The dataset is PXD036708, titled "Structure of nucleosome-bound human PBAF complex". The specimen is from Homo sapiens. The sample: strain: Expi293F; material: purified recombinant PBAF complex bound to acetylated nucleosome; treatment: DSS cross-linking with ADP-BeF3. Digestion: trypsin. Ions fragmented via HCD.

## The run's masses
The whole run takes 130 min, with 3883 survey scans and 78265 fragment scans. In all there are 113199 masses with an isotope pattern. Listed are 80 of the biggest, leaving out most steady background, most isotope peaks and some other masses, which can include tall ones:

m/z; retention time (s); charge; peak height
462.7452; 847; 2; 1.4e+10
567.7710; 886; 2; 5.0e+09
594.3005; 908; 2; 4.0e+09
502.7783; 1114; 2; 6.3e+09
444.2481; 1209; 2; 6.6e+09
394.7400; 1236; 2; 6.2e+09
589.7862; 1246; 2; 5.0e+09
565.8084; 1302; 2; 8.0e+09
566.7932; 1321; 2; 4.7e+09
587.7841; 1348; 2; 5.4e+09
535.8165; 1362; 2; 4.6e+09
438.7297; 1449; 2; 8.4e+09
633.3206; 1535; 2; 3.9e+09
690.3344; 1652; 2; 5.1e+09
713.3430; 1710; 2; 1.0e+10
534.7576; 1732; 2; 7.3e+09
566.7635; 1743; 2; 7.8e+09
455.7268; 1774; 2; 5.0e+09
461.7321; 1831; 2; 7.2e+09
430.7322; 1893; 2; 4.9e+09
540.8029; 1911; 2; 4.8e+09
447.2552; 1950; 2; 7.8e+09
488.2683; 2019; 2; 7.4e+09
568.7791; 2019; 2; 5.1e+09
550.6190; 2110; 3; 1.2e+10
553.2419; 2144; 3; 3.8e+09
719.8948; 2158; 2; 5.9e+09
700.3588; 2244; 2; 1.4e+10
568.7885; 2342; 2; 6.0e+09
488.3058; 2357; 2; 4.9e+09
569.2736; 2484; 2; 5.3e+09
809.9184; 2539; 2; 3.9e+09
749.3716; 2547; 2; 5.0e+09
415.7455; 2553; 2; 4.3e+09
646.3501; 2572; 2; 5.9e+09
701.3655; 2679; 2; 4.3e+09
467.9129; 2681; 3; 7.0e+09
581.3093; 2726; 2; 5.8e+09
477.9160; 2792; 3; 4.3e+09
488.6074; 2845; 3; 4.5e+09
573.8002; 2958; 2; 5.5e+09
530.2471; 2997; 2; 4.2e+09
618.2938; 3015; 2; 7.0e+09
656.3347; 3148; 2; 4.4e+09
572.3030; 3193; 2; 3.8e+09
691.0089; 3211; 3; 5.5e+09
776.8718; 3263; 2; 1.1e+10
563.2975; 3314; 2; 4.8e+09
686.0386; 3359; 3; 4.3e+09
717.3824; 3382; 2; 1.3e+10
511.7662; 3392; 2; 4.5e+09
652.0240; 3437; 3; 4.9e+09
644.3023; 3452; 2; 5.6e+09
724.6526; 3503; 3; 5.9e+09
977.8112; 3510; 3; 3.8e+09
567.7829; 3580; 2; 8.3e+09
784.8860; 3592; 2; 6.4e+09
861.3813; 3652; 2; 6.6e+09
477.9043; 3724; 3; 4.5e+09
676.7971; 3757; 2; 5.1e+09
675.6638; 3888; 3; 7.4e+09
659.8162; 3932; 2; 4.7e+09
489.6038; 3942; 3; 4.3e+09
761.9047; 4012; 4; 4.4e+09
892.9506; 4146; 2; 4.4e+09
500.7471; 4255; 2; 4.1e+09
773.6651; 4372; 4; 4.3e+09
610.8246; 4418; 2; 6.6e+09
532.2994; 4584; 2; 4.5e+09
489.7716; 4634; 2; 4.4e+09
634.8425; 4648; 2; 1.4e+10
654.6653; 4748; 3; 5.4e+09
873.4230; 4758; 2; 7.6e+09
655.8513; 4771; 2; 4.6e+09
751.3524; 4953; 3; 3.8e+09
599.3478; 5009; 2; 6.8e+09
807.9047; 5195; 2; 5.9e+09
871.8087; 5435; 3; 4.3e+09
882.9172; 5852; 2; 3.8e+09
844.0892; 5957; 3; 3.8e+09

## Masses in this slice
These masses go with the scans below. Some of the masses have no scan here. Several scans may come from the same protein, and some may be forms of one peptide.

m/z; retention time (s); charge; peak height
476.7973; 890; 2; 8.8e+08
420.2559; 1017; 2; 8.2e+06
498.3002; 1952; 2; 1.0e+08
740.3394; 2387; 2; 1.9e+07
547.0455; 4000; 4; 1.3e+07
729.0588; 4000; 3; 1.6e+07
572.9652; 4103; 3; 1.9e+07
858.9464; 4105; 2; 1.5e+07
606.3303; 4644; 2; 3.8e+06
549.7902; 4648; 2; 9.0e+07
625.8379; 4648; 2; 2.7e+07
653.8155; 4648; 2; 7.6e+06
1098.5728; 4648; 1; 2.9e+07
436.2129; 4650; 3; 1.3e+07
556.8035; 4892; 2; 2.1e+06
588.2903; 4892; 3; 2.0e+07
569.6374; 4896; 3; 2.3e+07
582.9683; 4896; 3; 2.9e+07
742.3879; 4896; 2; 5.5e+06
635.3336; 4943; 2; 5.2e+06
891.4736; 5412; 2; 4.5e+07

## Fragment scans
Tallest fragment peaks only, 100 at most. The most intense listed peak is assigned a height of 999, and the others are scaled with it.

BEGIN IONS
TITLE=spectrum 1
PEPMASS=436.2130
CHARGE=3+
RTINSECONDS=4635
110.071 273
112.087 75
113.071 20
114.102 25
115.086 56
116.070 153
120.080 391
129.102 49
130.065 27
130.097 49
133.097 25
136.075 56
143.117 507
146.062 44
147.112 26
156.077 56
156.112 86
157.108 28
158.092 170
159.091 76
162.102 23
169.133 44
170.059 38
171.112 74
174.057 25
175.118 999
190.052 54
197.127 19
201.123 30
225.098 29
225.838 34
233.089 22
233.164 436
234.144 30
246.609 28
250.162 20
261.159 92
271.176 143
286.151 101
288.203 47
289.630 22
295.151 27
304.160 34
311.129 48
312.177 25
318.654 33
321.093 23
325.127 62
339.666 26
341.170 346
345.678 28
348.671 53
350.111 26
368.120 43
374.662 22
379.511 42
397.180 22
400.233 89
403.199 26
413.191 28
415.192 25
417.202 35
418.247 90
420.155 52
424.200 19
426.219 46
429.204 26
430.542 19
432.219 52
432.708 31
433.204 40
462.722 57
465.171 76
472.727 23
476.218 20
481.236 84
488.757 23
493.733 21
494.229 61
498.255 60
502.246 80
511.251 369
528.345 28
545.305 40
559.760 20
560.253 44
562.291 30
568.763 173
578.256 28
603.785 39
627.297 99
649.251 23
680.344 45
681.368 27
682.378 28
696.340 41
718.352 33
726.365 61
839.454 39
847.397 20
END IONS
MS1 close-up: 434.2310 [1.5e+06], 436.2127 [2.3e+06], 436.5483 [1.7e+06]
Call: GLDPVEILQER, carrying a calcium ion in place of two protons (+37.947 Da) at an undetermined site (90%)
From: SWI/SNF-related matrix-associated actin-dependent regulator of chromatin subfamily A member 4 (SMARCA4, P51532) (or a close relative)
Ion assignments: 112.087 imm R-NH3, 143.117 a2, 157.108 y1-H2O, 158.092 y1-NH3, 171.112 b2, 175.118 y1, 286.151 y2-H2O, 304.160 y2, 341.170 y8^3, 379.511 y9^3, 413.191 y6^2, 415.192 y3-NH3, 430.542 precursor-NH3^3, 432.219 y3, 462.722 y7^2, 502.246 y8-H2O^2, 511.251 y8^2, 545.305 y4, 559.760 y9-H2O^2, 560.253 y9-NH3^2, 568.763 y9^2, 649.251 b6

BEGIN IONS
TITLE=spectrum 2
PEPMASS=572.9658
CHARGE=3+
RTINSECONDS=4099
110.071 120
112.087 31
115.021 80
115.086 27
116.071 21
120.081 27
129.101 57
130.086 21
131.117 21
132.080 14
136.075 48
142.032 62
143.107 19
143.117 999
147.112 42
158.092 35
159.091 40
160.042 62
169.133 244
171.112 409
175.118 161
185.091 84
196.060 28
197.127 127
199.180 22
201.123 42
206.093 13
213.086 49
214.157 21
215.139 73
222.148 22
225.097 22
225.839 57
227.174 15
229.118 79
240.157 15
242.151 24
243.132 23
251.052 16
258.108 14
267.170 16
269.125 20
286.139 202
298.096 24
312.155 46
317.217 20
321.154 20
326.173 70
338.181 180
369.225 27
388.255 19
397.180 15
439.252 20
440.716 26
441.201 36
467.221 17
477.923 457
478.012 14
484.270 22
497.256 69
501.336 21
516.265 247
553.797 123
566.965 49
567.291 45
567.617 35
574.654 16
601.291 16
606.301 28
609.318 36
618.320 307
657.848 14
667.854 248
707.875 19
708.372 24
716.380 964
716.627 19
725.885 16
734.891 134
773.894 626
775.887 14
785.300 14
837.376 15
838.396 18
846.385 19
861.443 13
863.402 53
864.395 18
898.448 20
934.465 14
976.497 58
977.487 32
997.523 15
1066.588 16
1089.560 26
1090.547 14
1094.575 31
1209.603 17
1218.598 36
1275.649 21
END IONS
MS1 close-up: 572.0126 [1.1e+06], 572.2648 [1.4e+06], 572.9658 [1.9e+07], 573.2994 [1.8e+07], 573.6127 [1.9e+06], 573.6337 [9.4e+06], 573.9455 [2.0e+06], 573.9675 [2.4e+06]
Against scan 1, the neutral mass is about 410.26 Da heavier. The peaks in common include that scan's b2 and y1. Shifted by that mass, divided by the ion's charge: that scan's y6^2 to 618.320 (y9^2 here), y7^2 to 667.854 (y10^2 here), y8^2 to 716.380 (y11^2 here), y8^3 to 477.923 (y11^3 here), y9^2 to 773.894 (y12^2 here).
Call: GLDPVEILQEREYR (99%)
From: SWI/SNF-related matrix-associated actin-dependent regulator of chromatin subfamily A member 4 (SMARCA4, P51532) (or a close relative)
Ion assignments: 112.087 imm R-NH3, 136.075 imm Y, 143.117 a2, 158.092 y1-NH3, 169.133 PV-CO internal, 171.112 b2, 175.118 y1, 185.091 DP-CO internal, 197.127 PV internal, 199.180 IL-CO internal, 201.123 LD-CO internal, 213.086 DP internal, 215.139 EI-CO internal, 227.174 IL internal, 229.118 LD internal, 242.151 LQ internal, 243.132 EI internal, 258.108 QE internal, 286.139 b3, 312.155 DPV internal, 321.154 y2-NH3, 326.173 LDP internal, 338.181 y2, 439.252 PVEI internal, 440.716 y6^2, 467.221 y3, 477.923 y11^3, 497.256 y7^2, 516.265 y12^3, 553.797 y8^2, 566.965 precursor-H2O^3, 567.291 precursor-NH3^3, 606.301 y4-NH3, 609.318 y9-H2O^2, 618.320 y9^2, 667.854 y10^2, 716.380 y11^2, 773.894 y12^2, 863.402 y6-NH3, 1089.560 y8-NH3, 1094.575 b10, 1218.598 y9-NH3

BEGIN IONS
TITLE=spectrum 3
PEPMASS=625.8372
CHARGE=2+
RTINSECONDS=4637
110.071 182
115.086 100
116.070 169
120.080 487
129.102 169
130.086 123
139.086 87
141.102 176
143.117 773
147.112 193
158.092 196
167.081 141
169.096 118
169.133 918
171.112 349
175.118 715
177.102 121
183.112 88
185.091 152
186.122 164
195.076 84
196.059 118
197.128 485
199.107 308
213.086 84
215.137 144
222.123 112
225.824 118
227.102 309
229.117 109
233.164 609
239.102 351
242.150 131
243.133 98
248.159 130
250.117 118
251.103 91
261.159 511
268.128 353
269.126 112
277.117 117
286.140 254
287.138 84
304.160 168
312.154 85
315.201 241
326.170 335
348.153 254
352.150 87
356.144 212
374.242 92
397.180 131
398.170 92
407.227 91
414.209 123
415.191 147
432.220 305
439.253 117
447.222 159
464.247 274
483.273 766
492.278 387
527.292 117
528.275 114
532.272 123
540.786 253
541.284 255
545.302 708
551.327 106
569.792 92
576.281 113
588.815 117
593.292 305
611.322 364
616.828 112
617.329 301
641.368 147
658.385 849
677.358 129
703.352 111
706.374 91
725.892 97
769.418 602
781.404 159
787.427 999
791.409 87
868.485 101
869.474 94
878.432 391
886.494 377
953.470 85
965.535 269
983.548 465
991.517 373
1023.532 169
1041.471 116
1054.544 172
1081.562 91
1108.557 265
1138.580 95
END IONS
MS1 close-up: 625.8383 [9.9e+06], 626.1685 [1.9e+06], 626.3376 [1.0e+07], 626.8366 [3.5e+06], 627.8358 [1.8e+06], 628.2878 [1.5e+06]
Compared with scan 1, this peptide measures about 55.96 Da lighter. Recurring here: scan 1's b2, y1, y2, y3 and y4. Shifted by that mass, divided by the ion's charge: scan 1's b6 to 593.292, y9^2 to 540.786.
Call: GLD(-18.01)PVEILQER (90%)
From: SWI/SNF-related matrix-associated actin-dependent regulator of chromatin subfamily A member 4 (SMARCA4, P51532) (or a close relative)
Ion assignments: 143.117 a2, 158.092 y1-NH3, 167.081 D(-18.01)P-CO internal, 169.133 PV-CO internal, 171.112 b2, 175.118 y1, 195.076 D(-18.01)P internal, 197.128 PV internal, 215.137 EI-CO internal, 229.117 VE internal, 242.150 LQ internal, 243.133 EI internal, 250.117 b3-H2O, 268.128 b3, 304.160 y2, 326.170 PVE internal, 407.227 LD(-18.01)PV internal, 414.209 y3-H2O, 415.191 y3-NH3, 432.220 y3, 439.253 PVEI internal, 464.247 b5, 483.273 y8-H2O^2, 492.278 y8^2, 527.292 y4-H2O, 528.275 y4-NH3, 532.272 y9-NH3^2, 540.786 y9^2, 541.284 y9^2 iso1, 545.302 y4, 588.815 y10-NH3^2, 593.292 b6, 616.828 precursor-H2O^2, 617.329 precursor-NH3^2, 658.385 y5, 706.374 b7, 769.418 y6-H2O, 787.427 y6, 868.485 y7-H2O, 869.474 y7-NH3, 886.494 y7, 965.535 y8-H2O, 983.548 y8

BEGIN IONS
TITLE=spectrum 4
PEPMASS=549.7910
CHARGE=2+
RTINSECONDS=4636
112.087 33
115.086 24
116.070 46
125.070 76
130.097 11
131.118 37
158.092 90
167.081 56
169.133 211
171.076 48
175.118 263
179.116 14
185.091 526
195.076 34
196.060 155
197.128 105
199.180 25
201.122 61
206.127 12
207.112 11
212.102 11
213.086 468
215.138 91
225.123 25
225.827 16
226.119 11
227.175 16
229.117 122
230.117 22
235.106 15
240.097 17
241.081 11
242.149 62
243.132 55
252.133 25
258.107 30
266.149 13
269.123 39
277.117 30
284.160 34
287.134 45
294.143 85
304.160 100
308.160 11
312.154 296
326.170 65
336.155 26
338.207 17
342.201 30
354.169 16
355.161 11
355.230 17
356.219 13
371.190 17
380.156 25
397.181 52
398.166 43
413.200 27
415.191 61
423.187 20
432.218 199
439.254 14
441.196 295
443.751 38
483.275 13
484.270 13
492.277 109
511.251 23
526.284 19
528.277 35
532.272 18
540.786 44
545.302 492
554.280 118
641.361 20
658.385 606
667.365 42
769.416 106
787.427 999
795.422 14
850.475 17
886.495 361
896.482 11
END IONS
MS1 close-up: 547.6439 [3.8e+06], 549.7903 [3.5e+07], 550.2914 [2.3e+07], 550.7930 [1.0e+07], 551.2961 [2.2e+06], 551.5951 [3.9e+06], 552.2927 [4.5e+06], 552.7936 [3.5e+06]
Against scan 3, this peptide measures about 152.09 Da lighter. The two peak together, so the shorter may have broken off the longer in the ion source. Shared peaks include scan 3's y1, y2, y3, y4, y5, y6, y7 and y8^2. Shifted by that mass: that scan's b5 to 312.154 (b3 here), b6 to 441.196 (b4 here), b7 to 554.280 (b5 here).
Call: DPVEILQER (99%)
From: SWI/SNF-related matrix-associated actin-dependent regulator of chromatin subfamily A member 4 (SMARCA4, P51532) (or a close relative)
Ion assignments: 112.087 imm R-NH3, 158.092 y1-NH3, 169.133 PV-CO internal, 175.118 y1, 185.091 a2, 195.076 b2-H2O, 197.128 PV internal, 199.180 IL-CO internal, 201.122 VE-CO internal, 213.086 b2, 215.138 EI-CO internal, 225.123 EI-H2O internal, 227.175 IL internal, 229.117 VE internal, 240.097 QE-H2O internal, 242.149 LQ internal, 243.132 EI internal, 258.107 QE internal, 284.160 a3, 287.134 y2-NH3, 294.143 b3-H2O, 304.160 y2, 308.160 PVE-H2O internal, 312.154 b3, 326.170 PVE internal, 338.207 EIL-H2O internal, 342.201 VEI internal, 355.230 ILQ internal, 356.219 EIL internal, 371.190 LQE internal, 413.200 a4, 415.191 y3-NH3, 423.187 b4-H2O, 432.218 y3, 439.254 PVEI internal, 441.196 b4, 443.751 y7^2, 483.275 y8-H2O^2, 492.277 y8^2, 526.284 a5, 528.277 y4-NH3, 540.786 precursor-H2O^2, 545.302 y4, 554.280 b5, 641.361 y5-NH3, 658.385 y5, 667.365 b6, 769.416 y6-H2O, 787.427 y6, 795.422 b7, 886.495 y7

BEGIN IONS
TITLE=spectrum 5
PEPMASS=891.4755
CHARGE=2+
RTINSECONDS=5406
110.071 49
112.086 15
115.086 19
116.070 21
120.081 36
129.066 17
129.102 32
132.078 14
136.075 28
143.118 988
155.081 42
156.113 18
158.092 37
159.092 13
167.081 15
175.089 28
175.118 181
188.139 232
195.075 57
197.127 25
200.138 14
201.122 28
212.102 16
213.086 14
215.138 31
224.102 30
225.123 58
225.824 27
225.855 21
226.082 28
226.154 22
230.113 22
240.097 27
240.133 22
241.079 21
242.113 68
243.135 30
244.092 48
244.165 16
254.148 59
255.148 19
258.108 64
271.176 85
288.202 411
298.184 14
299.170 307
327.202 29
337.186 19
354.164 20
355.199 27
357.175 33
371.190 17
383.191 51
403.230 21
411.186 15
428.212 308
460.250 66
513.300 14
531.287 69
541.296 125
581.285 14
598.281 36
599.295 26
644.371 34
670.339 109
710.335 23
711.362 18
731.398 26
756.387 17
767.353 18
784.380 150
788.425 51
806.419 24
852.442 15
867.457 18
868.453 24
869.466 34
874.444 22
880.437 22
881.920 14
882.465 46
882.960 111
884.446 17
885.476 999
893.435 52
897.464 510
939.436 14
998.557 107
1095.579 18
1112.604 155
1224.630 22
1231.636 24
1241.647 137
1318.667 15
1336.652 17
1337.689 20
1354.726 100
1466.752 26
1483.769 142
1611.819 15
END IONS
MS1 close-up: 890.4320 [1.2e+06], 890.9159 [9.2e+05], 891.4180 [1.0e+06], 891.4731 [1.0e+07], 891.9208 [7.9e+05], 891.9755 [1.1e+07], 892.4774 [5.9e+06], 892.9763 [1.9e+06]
Call: (+57.02)-IQELENLPGSLAGDLR (85%)
From: SWI/SNF-related matrix-associated actin-dependent regulator of chromatin subfamily A member 4 (SMARCA4, P51532)
Ion assignments: 112.086 imm R-NH3, 129.066 AG internal, 143.118 a1, 155.081 PG internal, 158.092 y1-NH3, 175.118 y1, 201.122 SL internal, 215.138 EL-CO internal, 224.102 PGS-H2O internal, 225.123 EL-H2O internal, 226.082 EN-H2O internal, 230.113 QE-CO internal, 240.097 QE-H2O internal, 242.113 PGS internal, 243.135 EL internal, 244.092 EN internal, 258.108 QE internal, 271.176 a2, 288.202 y2, 299.170 b2, 355.199 LPGS internal, 357.175 LEN internal, 371.190 QEL internal, 403.230 y3, 411.186 b3-NH3, 428.212 b3, 460.250 y4, 513.300 a4, 531.287 y5, 541.296 b4, 644.371 y6, 670.339 b5, 731.398 y7, 756.387 a6, 767.353 b6-NH3, 784.380 b6, 788.425 y8, 806.419 y15^2, 868.453 y9-NH3, 869.466 a7, 880.437 b7-NH3, 882.465 precursor-H2O^2, 882.960 precursor-NH3^2, 885.476 y9, 897.464 b7, 998.557 y10, 1095.579 y11-NH3, 1112.604 y11, 1241.647 y12, 1354.726 y13, 1466.752 y14-NH3, 1483.769 y14, 1611.819 y15

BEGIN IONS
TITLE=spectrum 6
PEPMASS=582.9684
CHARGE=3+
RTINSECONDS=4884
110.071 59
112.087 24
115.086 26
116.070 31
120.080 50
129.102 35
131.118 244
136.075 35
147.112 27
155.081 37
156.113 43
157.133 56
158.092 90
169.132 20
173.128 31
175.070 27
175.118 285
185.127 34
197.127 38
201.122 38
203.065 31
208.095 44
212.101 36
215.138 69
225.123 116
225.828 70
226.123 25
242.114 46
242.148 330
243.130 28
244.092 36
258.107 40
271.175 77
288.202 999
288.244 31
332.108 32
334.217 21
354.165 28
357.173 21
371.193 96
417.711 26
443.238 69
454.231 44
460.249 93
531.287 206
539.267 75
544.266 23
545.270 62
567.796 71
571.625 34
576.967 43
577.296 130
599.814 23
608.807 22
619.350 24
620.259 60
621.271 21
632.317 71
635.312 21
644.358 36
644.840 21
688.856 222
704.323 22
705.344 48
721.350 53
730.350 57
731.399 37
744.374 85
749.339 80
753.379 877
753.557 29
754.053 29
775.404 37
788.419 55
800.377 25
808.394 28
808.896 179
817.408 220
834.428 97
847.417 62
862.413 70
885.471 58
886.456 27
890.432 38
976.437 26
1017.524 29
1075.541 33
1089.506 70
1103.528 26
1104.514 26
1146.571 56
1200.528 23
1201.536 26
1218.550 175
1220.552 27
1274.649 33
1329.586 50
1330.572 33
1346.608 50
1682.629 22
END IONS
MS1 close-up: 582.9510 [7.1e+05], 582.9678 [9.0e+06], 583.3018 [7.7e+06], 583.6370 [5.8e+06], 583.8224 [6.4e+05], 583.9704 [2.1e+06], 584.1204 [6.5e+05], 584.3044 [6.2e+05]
Against scan 5, this peptide measures about 35.05 Da lighter. The peaks in common include that scan's y1, y2, y4, y5, y7, y8 and y9. Moved by the same mass: scan 5's b6 to 749.339, b7 to 862.413.
Call: IQELENLPGSLAGDLR plus a sodium ion in place of a proton (+21.982 Da), site not determined (90%)
From: SWI/SNF-related matrix-associated actin-dependent regulator of chromatin subfamily A member 4 (SMARCA4, P51532)
Ion assignments: 112.087 imm R-NH3, 155.081 PG internal, 157.133 LA-CO internal, 158.092 y1-NH3, 173.128 SL-CO internal, 175.118 y1, 185.127 LA internal, 201.122 SL internal, 225.123 b2-NH3, 242.114 PGS internal, 242.148 b2, 244.092 AGD internal, 258.107 QE internal, 271.175 y2-NH3, 288.202 y2, 354.165 b3-NH3, 357.173 LAGD internal, 371.193 b3, 443.238 y9^2, 460.249 y4, 531.287 y5, 545.270 y15^3, 576.967 precursor-H2O^3, 577.296 precursor-NH3^3, 632.317 y12^2, 688.856 y13^2, 731.399 y7, 744.374 y14-H2O^2, 749.339 b6, 753.379 y14^2, 788.419 y8, 808.394 y15-H2O^2, 808.896 y15-NH3^2, 817.408 y15^2, 834.428 a7, 862.413 b7, 885.471 y9, 1103.528 b10

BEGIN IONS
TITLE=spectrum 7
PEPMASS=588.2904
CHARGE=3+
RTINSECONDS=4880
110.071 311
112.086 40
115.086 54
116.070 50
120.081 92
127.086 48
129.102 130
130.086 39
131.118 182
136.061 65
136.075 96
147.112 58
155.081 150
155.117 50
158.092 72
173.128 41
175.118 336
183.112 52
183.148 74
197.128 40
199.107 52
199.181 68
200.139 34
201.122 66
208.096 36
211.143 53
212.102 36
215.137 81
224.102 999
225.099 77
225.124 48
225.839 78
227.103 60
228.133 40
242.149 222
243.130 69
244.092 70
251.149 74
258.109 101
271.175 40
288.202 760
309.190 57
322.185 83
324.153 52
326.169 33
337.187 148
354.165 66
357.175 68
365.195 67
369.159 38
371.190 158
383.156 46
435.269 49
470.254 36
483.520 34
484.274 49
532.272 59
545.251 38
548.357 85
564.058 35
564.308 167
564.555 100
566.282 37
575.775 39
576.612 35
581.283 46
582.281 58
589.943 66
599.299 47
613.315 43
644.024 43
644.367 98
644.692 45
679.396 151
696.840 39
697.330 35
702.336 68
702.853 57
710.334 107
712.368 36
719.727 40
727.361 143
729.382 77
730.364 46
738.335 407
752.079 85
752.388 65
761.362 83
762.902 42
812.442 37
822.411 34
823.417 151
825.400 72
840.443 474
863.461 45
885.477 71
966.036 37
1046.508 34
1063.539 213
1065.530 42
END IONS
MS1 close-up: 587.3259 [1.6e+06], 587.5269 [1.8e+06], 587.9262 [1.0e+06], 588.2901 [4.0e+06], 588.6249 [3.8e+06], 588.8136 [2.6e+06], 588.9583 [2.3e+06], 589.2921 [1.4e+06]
Compared with scan 6, this peptide measures about 15.97 Da heavier. Recurring here: that scan's b2, b3, y1 and y2. Moved by the same mass, divided by the ion's charge: scan 6's y13^2 to 696.840, y14^2 to 761.362.
Call: IQELENLPGSLAGDLR plus a calcium ion in place of two protons (+37.947 Da), site not determined (90%)
From: SWI/SNF-related matrix-associated actin-dependent regulator of chromatin subfamily A member 4 (SMARCA4, P51532)
Ion assignments: 112.086 imm R-NH3, 158.092 y1-NH3, 175.118 y1, 225.124 b2-NH3, 242.149 b2, 271.175 y2-NH3, 288.202 y2, 354.165 b3-NH3, 357.175 LEN internal, 371.190 b3, 484.274 b4, 575.775 y11^2, 613.315 b5, 696.840 y13^2, 710.334 b6-NH3, 727.361 b6, 761.362 y14^2, 812.442 a7, 823.417 b7-NH3, 840.443 b7, 1063.539 b10-H2O

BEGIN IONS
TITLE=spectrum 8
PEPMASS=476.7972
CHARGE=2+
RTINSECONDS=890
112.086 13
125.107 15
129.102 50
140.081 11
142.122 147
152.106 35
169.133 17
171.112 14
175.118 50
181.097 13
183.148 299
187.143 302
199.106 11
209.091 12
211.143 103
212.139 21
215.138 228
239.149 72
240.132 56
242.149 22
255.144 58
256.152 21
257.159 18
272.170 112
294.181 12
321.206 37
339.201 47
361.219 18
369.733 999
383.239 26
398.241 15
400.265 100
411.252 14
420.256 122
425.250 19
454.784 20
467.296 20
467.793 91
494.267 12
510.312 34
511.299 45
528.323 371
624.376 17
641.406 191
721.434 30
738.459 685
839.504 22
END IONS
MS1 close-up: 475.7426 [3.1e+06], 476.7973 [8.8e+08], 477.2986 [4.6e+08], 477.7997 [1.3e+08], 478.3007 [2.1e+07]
Call: ITPIQKPR (99%)
From: SWI/SNF-related matrix-associated actin-dependent regulator of chromatin subfamily A member 4 (SMARCA4, P51532)
Ion assignments: 112.086 imm R-NH3, 171.112 TP-CO internal, 175.118 y1, 181.097 TP-H2O internal, 183.148 PI-CO internal, 187.143 a2, 199.106 TP internal, 211.143 PI internal, 215.138 b2, 242.149 IQ internal, 255.144 y2-NH3, 256.152 y4-NH3^2, 257.159 QK internal, 272.170 y2, 294.181 b3-H2O, 321.206 y5^2, 339.201 PIQ internal, 361.219 y6-NH3^2, 369.733 y6^2, 383.239 y3-NH3, 400.265 y3, 411.252 y7-H2O^2, 420.256 y7^2, 467.296 PIQK internal, 467.793 precursor-H2O^2, 510.312 y4-H2O, 511.299 y4-NH3, 528.323 y4, 624.376 y5-NH3, 641.406 y5, 721.434 y6-NH3, 738.459 y6, 839.504 y7

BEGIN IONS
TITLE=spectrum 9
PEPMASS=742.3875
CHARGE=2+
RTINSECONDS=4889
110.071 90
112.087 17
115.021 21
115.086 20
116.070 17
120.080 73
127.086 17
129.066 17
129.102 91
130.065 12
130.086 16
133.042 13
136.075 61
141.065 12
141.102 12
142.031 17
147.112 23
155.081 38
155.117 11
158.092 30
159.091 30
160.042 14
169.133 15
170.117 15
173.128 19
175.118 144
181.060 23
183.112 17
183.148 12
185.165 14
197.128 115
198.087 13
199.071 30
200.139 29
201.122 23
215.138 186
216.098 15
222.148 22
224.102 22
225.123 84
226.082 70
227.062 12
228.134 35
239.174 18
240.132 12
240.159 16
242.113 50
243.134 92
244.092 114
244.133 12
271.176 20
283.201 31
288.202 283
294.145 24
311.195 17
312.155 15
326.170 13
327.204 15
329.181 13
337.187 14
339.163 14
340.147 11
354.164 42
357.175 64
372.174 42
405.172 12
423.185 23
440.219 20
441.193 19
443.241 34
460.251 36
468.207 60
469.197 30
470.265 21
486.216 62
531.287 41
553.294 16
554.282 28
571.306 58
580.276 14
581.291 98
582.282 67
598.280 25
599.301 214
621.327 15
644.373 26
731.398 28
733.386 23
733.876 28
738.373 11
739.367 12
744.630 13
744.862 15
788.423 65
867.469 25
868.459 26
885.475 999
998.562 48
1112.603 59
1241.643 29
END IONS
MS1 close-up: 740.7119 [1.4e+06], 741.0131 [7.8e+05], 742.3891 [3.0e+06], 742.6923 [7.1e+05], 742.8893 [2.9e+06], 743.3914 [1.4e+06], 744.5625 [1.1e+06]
Relative to scan 5, the neutral mass is about 298.18 Da lighter. The peaks in common include scan 5's y5, y6, y7, y8, y9, y10, y11 and y12. Moved by the same mass: that scan's b6 to 486.216 (b4 here), b7 to 599.301 (b5 here).
Call: ELENLPGSLAGDLR (99%)
From: SWI/SNF-related matrix-associated actin-dependent regulator of chromatin subfamily A member 4 (SMARCA4, P51532)
Ion assignments: 112.087 imm R-NH3, 127.086 PG-CO internal, 129.066 AG internal, 155.081 PG internal, 158.092 y1-NH3, 173.128 SL-CO internal, 175.118 y1, 183.112 SL-H2O internal, 200.139 NL-CO internal, 201.122 SL internal, 215.138 a2, 216.098 EN-CO internal, 224.102 PGS-H2O internal, 225.123 b2-H2O, 226.082 EN-H2O internal, 228.134 NL internal, 242.113 PGS internal, 243.134 b2, 244.092 EN internal, 271.176 y2-NH3, 288.202 y2, 329.181 GSLA internal, 339.163 LEN-H2O internal, 354.164 b3-H2O, 357.175 LEN internal, 372.174 b3, 443.241 y9^2, 460.251 y4, 468.207 b4-H2O, 486.216 b4, 531.287 y5, 571.306 a5, 581.291 b5-H2O, 599.301 b5, 621.327 y12^2, 644.373 y6, 731.398 y7, 733.386 precursor-H2O^2, 733.876 precursor-NH3^2, 788.423 y8, 867.469 y9-H2O, 885.475 y9, 998.562 y10, 1112.603 y11, 1241.643 y12

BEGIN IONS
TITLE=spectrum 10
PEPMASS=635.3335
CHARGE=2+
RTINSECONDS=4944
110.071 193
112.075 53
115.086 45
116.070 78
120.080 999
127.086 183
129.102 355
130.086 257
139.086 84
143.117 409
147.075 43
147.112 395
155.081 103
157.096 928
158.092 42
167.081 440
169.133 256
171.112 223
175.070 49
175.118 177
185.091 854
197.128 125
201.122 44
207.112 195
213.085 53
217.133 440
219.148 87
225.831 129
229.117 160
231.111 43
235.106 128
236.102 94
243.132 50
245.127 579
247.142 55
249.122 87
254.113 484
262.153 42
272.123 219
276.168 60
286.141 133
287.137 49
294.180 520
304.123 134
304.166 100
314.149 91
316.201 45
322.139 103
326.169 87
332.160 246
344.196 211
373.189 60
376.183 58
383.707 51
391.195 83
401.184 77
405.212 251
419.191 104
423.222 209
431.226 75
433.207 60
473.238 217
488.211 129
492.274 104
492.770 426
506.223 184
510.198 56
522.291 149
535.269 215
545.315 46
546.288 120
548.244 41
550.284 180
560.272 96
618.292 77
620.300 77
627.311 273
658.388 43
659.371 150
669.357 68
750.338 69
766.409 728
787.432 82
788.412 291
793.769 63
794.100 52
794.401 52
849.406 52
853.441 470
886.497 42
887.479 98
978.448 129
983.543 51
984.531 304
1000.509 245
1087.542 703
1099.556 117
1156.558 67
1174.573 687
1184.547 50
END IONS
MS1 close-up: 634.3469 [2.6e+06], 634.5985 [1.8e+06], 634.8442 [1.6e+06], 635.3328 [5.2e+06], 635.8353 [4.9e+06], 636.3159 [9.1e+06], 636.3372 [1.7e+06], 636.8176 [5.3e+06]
Compared with scan 3, this peptide measures about 18.99 Da heavier. Recurring here: scan 3's b2 and y1. Moved by the same mass, divided by the ion's charge: scan 3's y9^2 to 550.284.
Call: GLDPVEILQ(+0.98)ER (98%)
From: SWI/SNF-related matrix-associated actin-dependent regulator of chromatin subfamily A member 4 (SMARCA4, P51532) (or a close relative)
Ion assignments: 143.117 a2, 158.092 y1-NH3, 171.112 b2, 175.118 y1, 286.141 b3, 287.137 y2-NH3, 433.207 y3, 492.770 y8^2, 546.288 y4, 550.284 y9^2, 659.371 y5, 788.412 y6, 887.479 y7, 984.531 y8, 1099.556 y9

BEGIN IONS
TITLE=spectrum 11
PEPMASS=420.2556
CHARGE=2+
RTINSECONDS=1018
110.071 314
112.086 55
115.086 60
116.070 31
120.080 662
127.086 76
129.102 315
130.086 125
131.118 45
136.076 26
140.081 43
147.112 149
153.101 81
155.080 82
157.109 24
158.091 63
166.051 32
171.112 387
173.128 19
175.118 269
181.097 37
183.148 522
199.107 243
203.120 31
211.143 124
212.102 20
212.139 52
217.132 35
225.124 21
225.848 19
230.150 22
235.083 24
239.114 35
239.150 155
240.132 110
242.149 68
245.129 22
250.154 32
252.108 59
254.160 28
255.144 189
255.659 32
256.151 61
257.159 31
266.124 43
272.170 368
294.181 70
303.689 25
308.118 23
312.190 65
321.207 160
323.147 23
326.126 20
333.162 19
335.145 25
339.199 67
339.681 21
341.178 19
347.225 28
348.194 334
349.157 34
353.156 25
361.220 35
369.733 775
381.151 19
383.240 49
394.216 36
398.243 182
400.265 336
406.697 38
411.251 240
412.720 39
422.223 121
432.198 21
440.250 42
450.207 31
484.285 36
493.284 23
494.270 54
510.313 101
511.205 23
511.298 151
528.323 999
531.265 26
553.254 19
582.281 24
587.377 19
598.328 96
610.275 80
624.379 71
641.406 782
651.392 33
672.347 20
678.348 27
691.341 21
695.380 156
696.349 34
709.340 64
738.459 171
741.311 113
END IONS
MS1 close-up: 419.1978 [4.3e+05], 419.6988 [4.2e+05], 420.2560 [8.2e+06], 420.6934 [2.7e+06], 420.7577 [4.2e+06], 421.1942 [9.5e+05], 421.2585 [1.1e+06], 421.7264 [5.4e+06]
Against scan 8, this peptide measures about 113.08 Da lighter. The peaks in common include that scan's y1, y2, y3, y4, y5, y5^2, y6 and y6^2.
Call: TPIQKPR (99%)
From: SWI/SNF-related matrix-associated actin-dependent regulator of chromatin subfamily A member 4 (SMARCA4, P51532)
Ion assignments: 112.086 imm R-NH3, 157.109 y1-H2O, 158.091 y1-NH3, 171.112 a2, 175.118 y1, 181.097 b2-H2O, 183.148 PI-CO internal, 199.107 b2, 211.143 PI internal, 242.149 IQ internal, 254.160 y2-H2O, 255.144 y2-NH3, 256.151 y4-NH3^2, 257.159 QK internal, 272.170 y2, 294.181 b3-H2O, 312.190 b3, 321.207 y5^2, 339.199 PIQ internal, 361.220 y6-NH3^2, 369.733 y6^2, 383.240 y3-NH3, 400.265 y3, 411.251 precursor-H2O^2, 440.250 b4, 510.313 y4-H2O, 511.298 y4-NH3, 528.323 y4, 624.379 y5-NH3, 641.406 y5, 738.459 y6

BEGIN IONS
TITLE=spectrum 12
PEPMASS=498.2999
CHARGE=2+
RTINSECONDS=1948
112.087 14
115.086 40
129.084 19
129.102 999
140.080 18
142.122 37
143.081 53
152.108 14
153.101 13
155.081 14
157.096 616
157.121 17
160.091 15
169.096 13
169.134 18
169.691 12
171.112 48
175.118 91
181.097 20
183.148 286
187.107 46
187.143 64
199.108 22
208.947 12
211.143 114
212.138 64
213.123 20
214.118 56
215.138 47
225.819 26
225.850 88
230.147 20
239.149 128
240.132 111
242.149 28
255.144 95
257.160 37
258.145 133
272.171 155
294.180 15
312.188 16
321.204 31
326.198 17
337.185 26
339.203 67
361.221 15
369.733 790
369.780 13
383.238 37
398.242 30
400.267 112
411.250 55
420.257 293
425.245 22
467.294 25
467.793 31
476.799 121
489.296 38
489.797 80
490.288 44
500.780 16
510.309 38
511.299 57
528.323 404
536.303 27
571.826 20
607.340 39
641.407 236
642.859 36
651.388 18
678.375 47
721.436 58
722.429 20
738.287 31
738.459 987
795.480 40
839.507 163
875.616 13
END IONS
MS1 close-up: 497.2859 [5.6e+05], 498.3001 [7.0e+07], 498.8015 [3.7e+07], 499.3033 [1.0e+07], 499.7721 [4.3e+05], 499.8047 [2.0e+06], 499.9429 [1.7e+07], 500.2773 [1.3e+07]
Compared with scan 8, the neutral mass is about 43.01 Da heavier. The peaks in common include scan 8's y3, y4, y5, y5^2, y6, y6^2, y7 and y7^2. Shifted by that mass: that scan's b2 to 258.145.
Call: (+43.01)-ITPIQKPR (90%)
From: SWI/SNF-related matrix-associated actin-dependent regulator of chromatin subfamily A member 4 (SMARCA4, P51532)
Ion assignments: 112.087 imm R-NH3, 129.102 a1, 157.096 b1, 171.112 TP-CO internal, 175.118 y1, 181.097 TP-H2O internal, 183.148 PI-CO internal, 199.108 TP internal, 211.143 PI internal, 230.147 a2, 240.132 b2-H2O, 242.149 IQ internal, 255.144 y2-NH3, 257.160 QK internal, 258.145 b2, 272.171 y2, 294.180 TPI-H2O internal, 312.188 TPI internal, 321.204 y5^2, 337.185 b3-H2O, 339.203 PIQ internal, 361.221 y6-NH3^2, 369.733 y6^2, 383.238 y3-NH3, 400.267 y3, 411.250 b7^2, 420.257 y7^2, 467.294 PIQK internal, 489.296 precursor-H2O^2, 510.309 y4-H2O, 511.299 y4-NH3, 528.323 y4, 641.407 y5, 721.436 y6-NH3, 738.459 y6, 839.507 y7

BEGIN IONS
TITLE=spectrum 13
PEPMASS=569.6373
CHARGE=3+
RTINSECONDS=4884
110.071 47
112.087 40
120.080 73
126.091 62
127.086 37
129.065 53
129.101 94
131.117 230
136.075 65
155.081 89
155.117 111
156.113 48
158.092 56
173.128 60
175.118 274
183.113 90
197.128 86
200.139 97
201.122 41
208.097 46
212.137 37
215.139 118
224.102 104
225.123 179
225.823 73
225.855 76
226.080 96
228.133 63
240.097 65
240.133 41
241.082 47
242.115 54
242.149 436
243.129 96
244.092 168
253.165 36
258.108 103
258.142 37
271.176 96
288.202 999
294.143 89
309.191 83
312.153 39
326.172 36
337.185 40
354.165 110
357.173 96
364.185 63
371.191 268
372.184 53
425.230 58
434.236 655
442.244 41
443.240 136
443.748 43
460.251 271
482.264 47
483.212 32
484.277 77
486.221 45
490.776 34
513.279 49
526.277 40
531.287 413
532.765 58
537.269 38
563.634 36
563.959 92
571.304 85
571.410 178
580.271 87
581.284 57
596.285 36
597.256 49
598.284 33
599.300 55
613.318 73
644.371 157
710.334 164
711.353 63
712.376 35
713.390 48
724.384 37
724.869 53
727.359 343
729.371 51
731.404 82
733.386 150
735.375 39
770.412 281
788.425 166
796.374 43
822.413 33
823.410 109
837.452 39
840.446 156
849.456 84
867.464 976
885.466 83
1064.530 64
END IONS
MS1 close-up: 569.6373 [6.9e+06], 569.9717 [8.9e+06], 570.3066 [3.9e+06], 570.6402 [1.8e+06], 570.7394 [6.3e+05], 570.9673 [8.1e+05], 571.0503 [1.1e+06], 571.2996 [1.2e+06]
Call: no reliable match

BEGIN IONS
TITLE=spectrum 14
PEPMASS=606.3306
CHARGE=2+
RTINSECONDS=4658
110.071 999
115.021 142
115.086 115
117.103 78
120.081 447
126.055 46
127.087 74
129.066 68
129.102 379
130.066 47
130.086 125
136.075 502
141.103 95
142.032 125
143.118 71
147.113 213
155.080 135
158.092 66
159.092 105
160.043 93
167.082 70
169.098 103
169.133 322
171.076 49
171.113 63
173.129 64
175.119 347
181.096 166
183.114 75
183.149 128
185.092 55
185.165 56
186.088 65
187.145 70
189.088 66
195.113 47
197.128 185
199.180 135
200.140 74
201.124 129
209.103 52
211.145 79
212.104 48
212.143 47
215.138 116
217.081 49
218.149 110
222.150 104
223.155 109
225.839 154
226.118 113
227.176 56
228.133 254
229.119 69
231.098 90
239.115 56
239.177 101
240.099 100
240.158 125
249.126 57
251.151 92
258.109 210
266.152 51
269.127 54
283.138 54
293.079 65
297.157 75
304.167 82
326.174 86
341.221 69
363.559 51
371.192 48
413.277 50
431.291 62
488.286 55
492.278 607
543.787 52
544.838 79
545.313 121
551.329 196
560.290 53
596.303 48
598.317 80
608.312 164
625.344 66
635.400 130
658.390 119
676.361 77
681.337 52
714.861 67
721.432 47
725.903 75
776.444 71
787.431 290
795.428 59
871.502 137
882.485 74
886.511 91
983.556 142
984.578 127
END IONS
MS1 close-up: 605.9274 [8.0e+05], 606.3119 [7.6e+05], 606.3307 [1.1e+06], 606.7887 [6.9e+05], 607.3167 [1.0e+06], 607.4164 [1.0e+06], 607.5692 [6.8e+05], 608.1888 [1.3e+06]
Compared with scan 4, this peptide measures about 113.08 Da heavier. The peaks in common include that scan's y1, y2, y4, y5, y6, y7 and y8^2. Shifted by that mass: that scan's b2 to 326.174 (b3 here).
Call: LDPVEILQER (99%)
From: SWI/SNF-related matrix-associated actin-dependent regulator of chromatin subfamily A member 4 (SMARCA4, P51532) (or a close relative)
Ion assignments: 158.092 y1-NH3, 175.119 y1, 201.124 a2, 229.119 b2, 304.167 y2, 326.174 b3, 492.278 y8^2, 545.313 y4, 658.390 y5, 787.431 y6, 886.511 y7, 983.556 y8

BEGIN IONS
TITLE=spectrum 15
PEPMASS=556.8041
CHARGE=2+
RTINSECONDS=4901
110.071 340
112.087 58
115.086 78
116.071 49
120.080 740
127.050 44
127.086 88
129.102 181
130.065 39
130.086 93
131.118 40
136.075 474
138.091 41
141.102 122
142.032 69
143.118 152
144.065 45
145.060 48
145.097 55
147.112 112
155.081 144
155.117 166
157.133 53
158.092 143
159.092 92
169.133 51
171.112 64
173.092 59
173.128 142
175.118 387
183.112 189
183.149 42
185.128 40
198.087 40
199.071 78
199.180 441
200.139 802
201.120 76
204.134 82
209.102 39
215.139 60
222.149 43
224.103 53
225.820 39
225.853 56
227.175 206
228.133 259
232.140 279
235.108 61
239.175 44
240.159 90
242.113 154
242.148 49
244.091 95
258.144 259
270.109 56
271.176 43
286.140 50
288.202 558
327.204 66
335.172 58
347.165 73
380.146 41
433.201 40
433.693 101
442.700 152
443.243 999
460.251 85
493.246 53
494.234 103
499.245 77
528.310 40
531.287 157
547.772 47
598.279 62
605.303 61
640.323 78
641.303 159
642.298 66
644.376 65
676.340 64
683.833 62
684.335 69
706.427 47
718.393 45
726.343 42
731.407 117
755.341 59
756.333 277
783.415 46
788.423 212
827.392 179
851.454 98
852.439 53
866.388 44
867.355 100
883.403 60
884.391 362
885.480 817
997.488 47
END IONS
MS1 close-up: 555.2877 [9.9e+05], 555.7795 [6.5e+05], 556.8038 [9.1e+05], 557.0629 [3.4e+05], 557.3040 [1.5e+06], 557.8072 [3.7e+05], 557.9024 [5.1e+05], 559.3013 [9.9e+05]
Against scan 9, the neutral mass is about 371.17 Da lighter. Recurring here: scan 9's y2, y4, y5, y6, y7, y8, y9 and y9^2. Moved by the same mass: that scan's b5 to 228.133 (b2 here).
Call: NLPGSLAGDLR (99%)
From: SWI/SNF-related matrix-associated actin-dependent regulator of chromatin subfamily A member 4 (SMARCA4, P51532)
Ion assignments: 112.087 imm R-NH3, 158.092 y1-NH3, 175.118 y1, 200.139 a2, 224.103 PGS-H2O internal, 228.133 b2, 242.113 PGS internal, 242.148 LAG internal, 244.091 AGD internal, 258.144 GSL internal, 271.176 y2-NH3, 286.140 GDL internal, 288.202 y2, 443.243 y9^2, 460.251 y4, 531.287 y5, 644.376 y6, 731.407 y7, 788.423 y8, 885.480 y9

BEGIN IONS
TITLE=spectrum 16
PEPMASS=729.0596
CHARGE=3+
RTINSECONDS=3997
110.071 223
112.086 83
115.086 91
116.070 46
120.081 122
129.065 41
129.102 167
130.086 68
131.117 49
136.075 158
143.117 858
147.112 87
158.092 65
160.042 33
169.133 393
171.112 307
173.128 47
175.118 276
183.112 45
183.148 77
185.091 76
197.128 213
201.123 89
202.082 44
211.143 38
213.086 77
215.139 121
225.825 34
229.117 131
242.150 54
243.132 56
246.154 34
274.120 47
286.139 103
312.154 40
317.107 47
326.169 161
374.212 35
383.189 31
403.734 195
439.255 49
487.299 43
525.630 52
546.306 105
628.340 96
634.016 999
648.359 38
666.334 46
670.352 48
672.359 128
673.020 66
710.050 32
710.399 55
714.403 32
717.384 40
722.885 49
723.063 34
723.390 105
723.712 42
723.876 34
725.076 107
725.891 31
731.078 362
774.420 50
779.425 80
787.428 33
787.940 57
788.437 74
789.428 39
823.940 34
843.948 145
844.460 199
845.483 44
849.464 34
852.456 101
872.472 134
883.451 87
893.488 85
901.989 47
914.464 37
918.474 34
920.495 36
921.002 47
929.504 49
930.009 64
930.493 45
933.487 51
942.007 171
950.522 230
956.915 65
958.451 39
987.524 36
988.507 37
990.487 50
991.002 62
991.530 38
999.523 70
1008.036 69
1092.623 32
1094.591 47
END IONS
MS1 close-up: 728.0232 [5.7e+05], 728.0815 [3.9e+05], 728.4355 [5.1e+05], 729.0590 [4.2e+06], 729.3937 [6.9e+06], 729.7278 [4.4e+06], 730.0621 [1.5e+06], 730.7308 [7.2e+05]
Relative to scan 2, this peptide measures about 468.28 Da heavier. Recurring here: scan 2's b2, b3 and y1. Moved by the same mass, divided by the ion's charge: scan 2's y8^2 to 787.940 (y12^2 here), y9^2 to 852.456 (y13^2 here), y10^2 to 901.989 (y14^2 here), y11^2 to 950.522 (y15^2 here), y11^3 to 634.016 (y15^3 here).
Call: GLDPVEILQEREYRLQAR (99%)
From: SWI/SNF-related matrix-associated actin-dependent regulator of chromatin subfamily A member 4 (SMARCA4, P51532) (or a close relative)
Ion assignments: 112.086 imm R-NH3, 136.075 imm Y, 143.117 a2, 158.092 y1-NH3, 171.112 b2, 175.118 y1, 246.154 y2, 286.139 b3, 312.154 DPV internal, 326.169 LDP internal, 374.212 y3, 383.189 b4, 403.734 y6^2, 439.255 PVEI internal, 487.299 y4, 546.306 y8^2, 634.016 y15^3, 666.334 y10-NH3^2, 672.359 y16^3, 710.050 y17^3, 722.885 y11-NH3^2, 723.063 precursor-H2O^3, 723.390 precursor-NH3^3, 779.425 y12-NH3^2, 787.940 y12^2, 788.437 y12^2 iso1, 789.428 y6-NH3, 843.948 y13-NH3^2, 852.456 y13^2, 893.488 y14-NH3^2, 901.989 y14^2, 918.474 y7-NH3, 942.007 y15-NH3^2, 950.522 y15^2, 999.523 y16-NH3^2, 1008.036 y16^2

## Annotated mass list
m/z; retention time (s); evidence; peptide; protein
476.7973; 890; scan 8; ITPIQKPR; SMARCA4
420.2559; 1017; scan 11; TPIQKPR; SMARCA4
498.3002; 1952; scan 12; (+43.01)-ITPIQKPR; SMARCA4
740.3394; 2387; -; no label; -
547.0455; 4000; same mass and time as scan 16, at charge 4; GLDPVEILQEREYRLQAR; SMARCA4 (or a close relative)
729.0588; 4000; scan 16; GLDPVEILQEREYRLQAR; SMARCA4 (or a close relative)
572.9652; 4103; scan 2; GLDPVEILQEREYR; SMARCA4 (or a close relative)
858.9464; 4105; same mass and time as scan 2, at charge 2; GLDPVEILQEREYR; SMARCA4 (or a close relative)
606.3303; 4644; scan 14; LDPVEILQER; SMARCA4 (or a close relative)
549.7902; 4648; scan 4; DPVEILQER; SMARCA4 (or a close relative)
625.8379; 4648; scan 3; GLD(-18.01)PVEILQER; SMARCA4 (or a close relative)
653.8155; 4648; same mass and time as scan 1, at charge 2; GLDPVEILQER with a calcium ion in place of two protons (+37.947 Da); the site is not settled; SMARCA4 (or a close relative)
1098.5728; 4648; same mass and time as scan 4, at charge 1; DPVEILQER; SMARCA4 (or a close relative)
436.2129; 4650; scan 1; GLDPVEILQER, carrying a calcium ion in place of two protons (+37.947 Da) at an undetermined site; SMARCA4 (or a close relative)
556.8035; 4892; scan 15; NLPGSLAGDLR; SMARCA4
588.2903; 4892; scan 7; IQELENLPGSLAGDLR, carrying a calcium ion in place of two protons (+37.947 Da) at an undetermined site; SMARCA4
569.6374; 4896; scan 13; no label; -
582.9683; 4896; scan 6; IQELENLPGSLAGDLR with a sodium ion in place of a proton (+21.982 Da) (unlocalised); SMARCA4
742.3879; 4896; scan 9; ELENLPGSLAGDLR; SMARCA4
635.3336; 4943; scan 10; GLDPVEILQ(+0.98)ER; SMARCA4 (or a close relative)
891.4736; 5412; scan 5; (+57.02)-IQELENLPGSLAGDLR; SMARCA4

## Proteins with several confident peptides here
- Scans 1, 2, 3, 4, 5, 6, 7, 8, 9, 10, 11, 12, 14, 15 and 16: 10 peptides of SWI/SNF-related matrix-associated actin-dependent regulator of chromatin subfamily A member 4 (SMARCA4, P51532). These scans cover residues 352-377 and 382-397 of its 1647 residues. 5 of the peptides could also come from a close relative.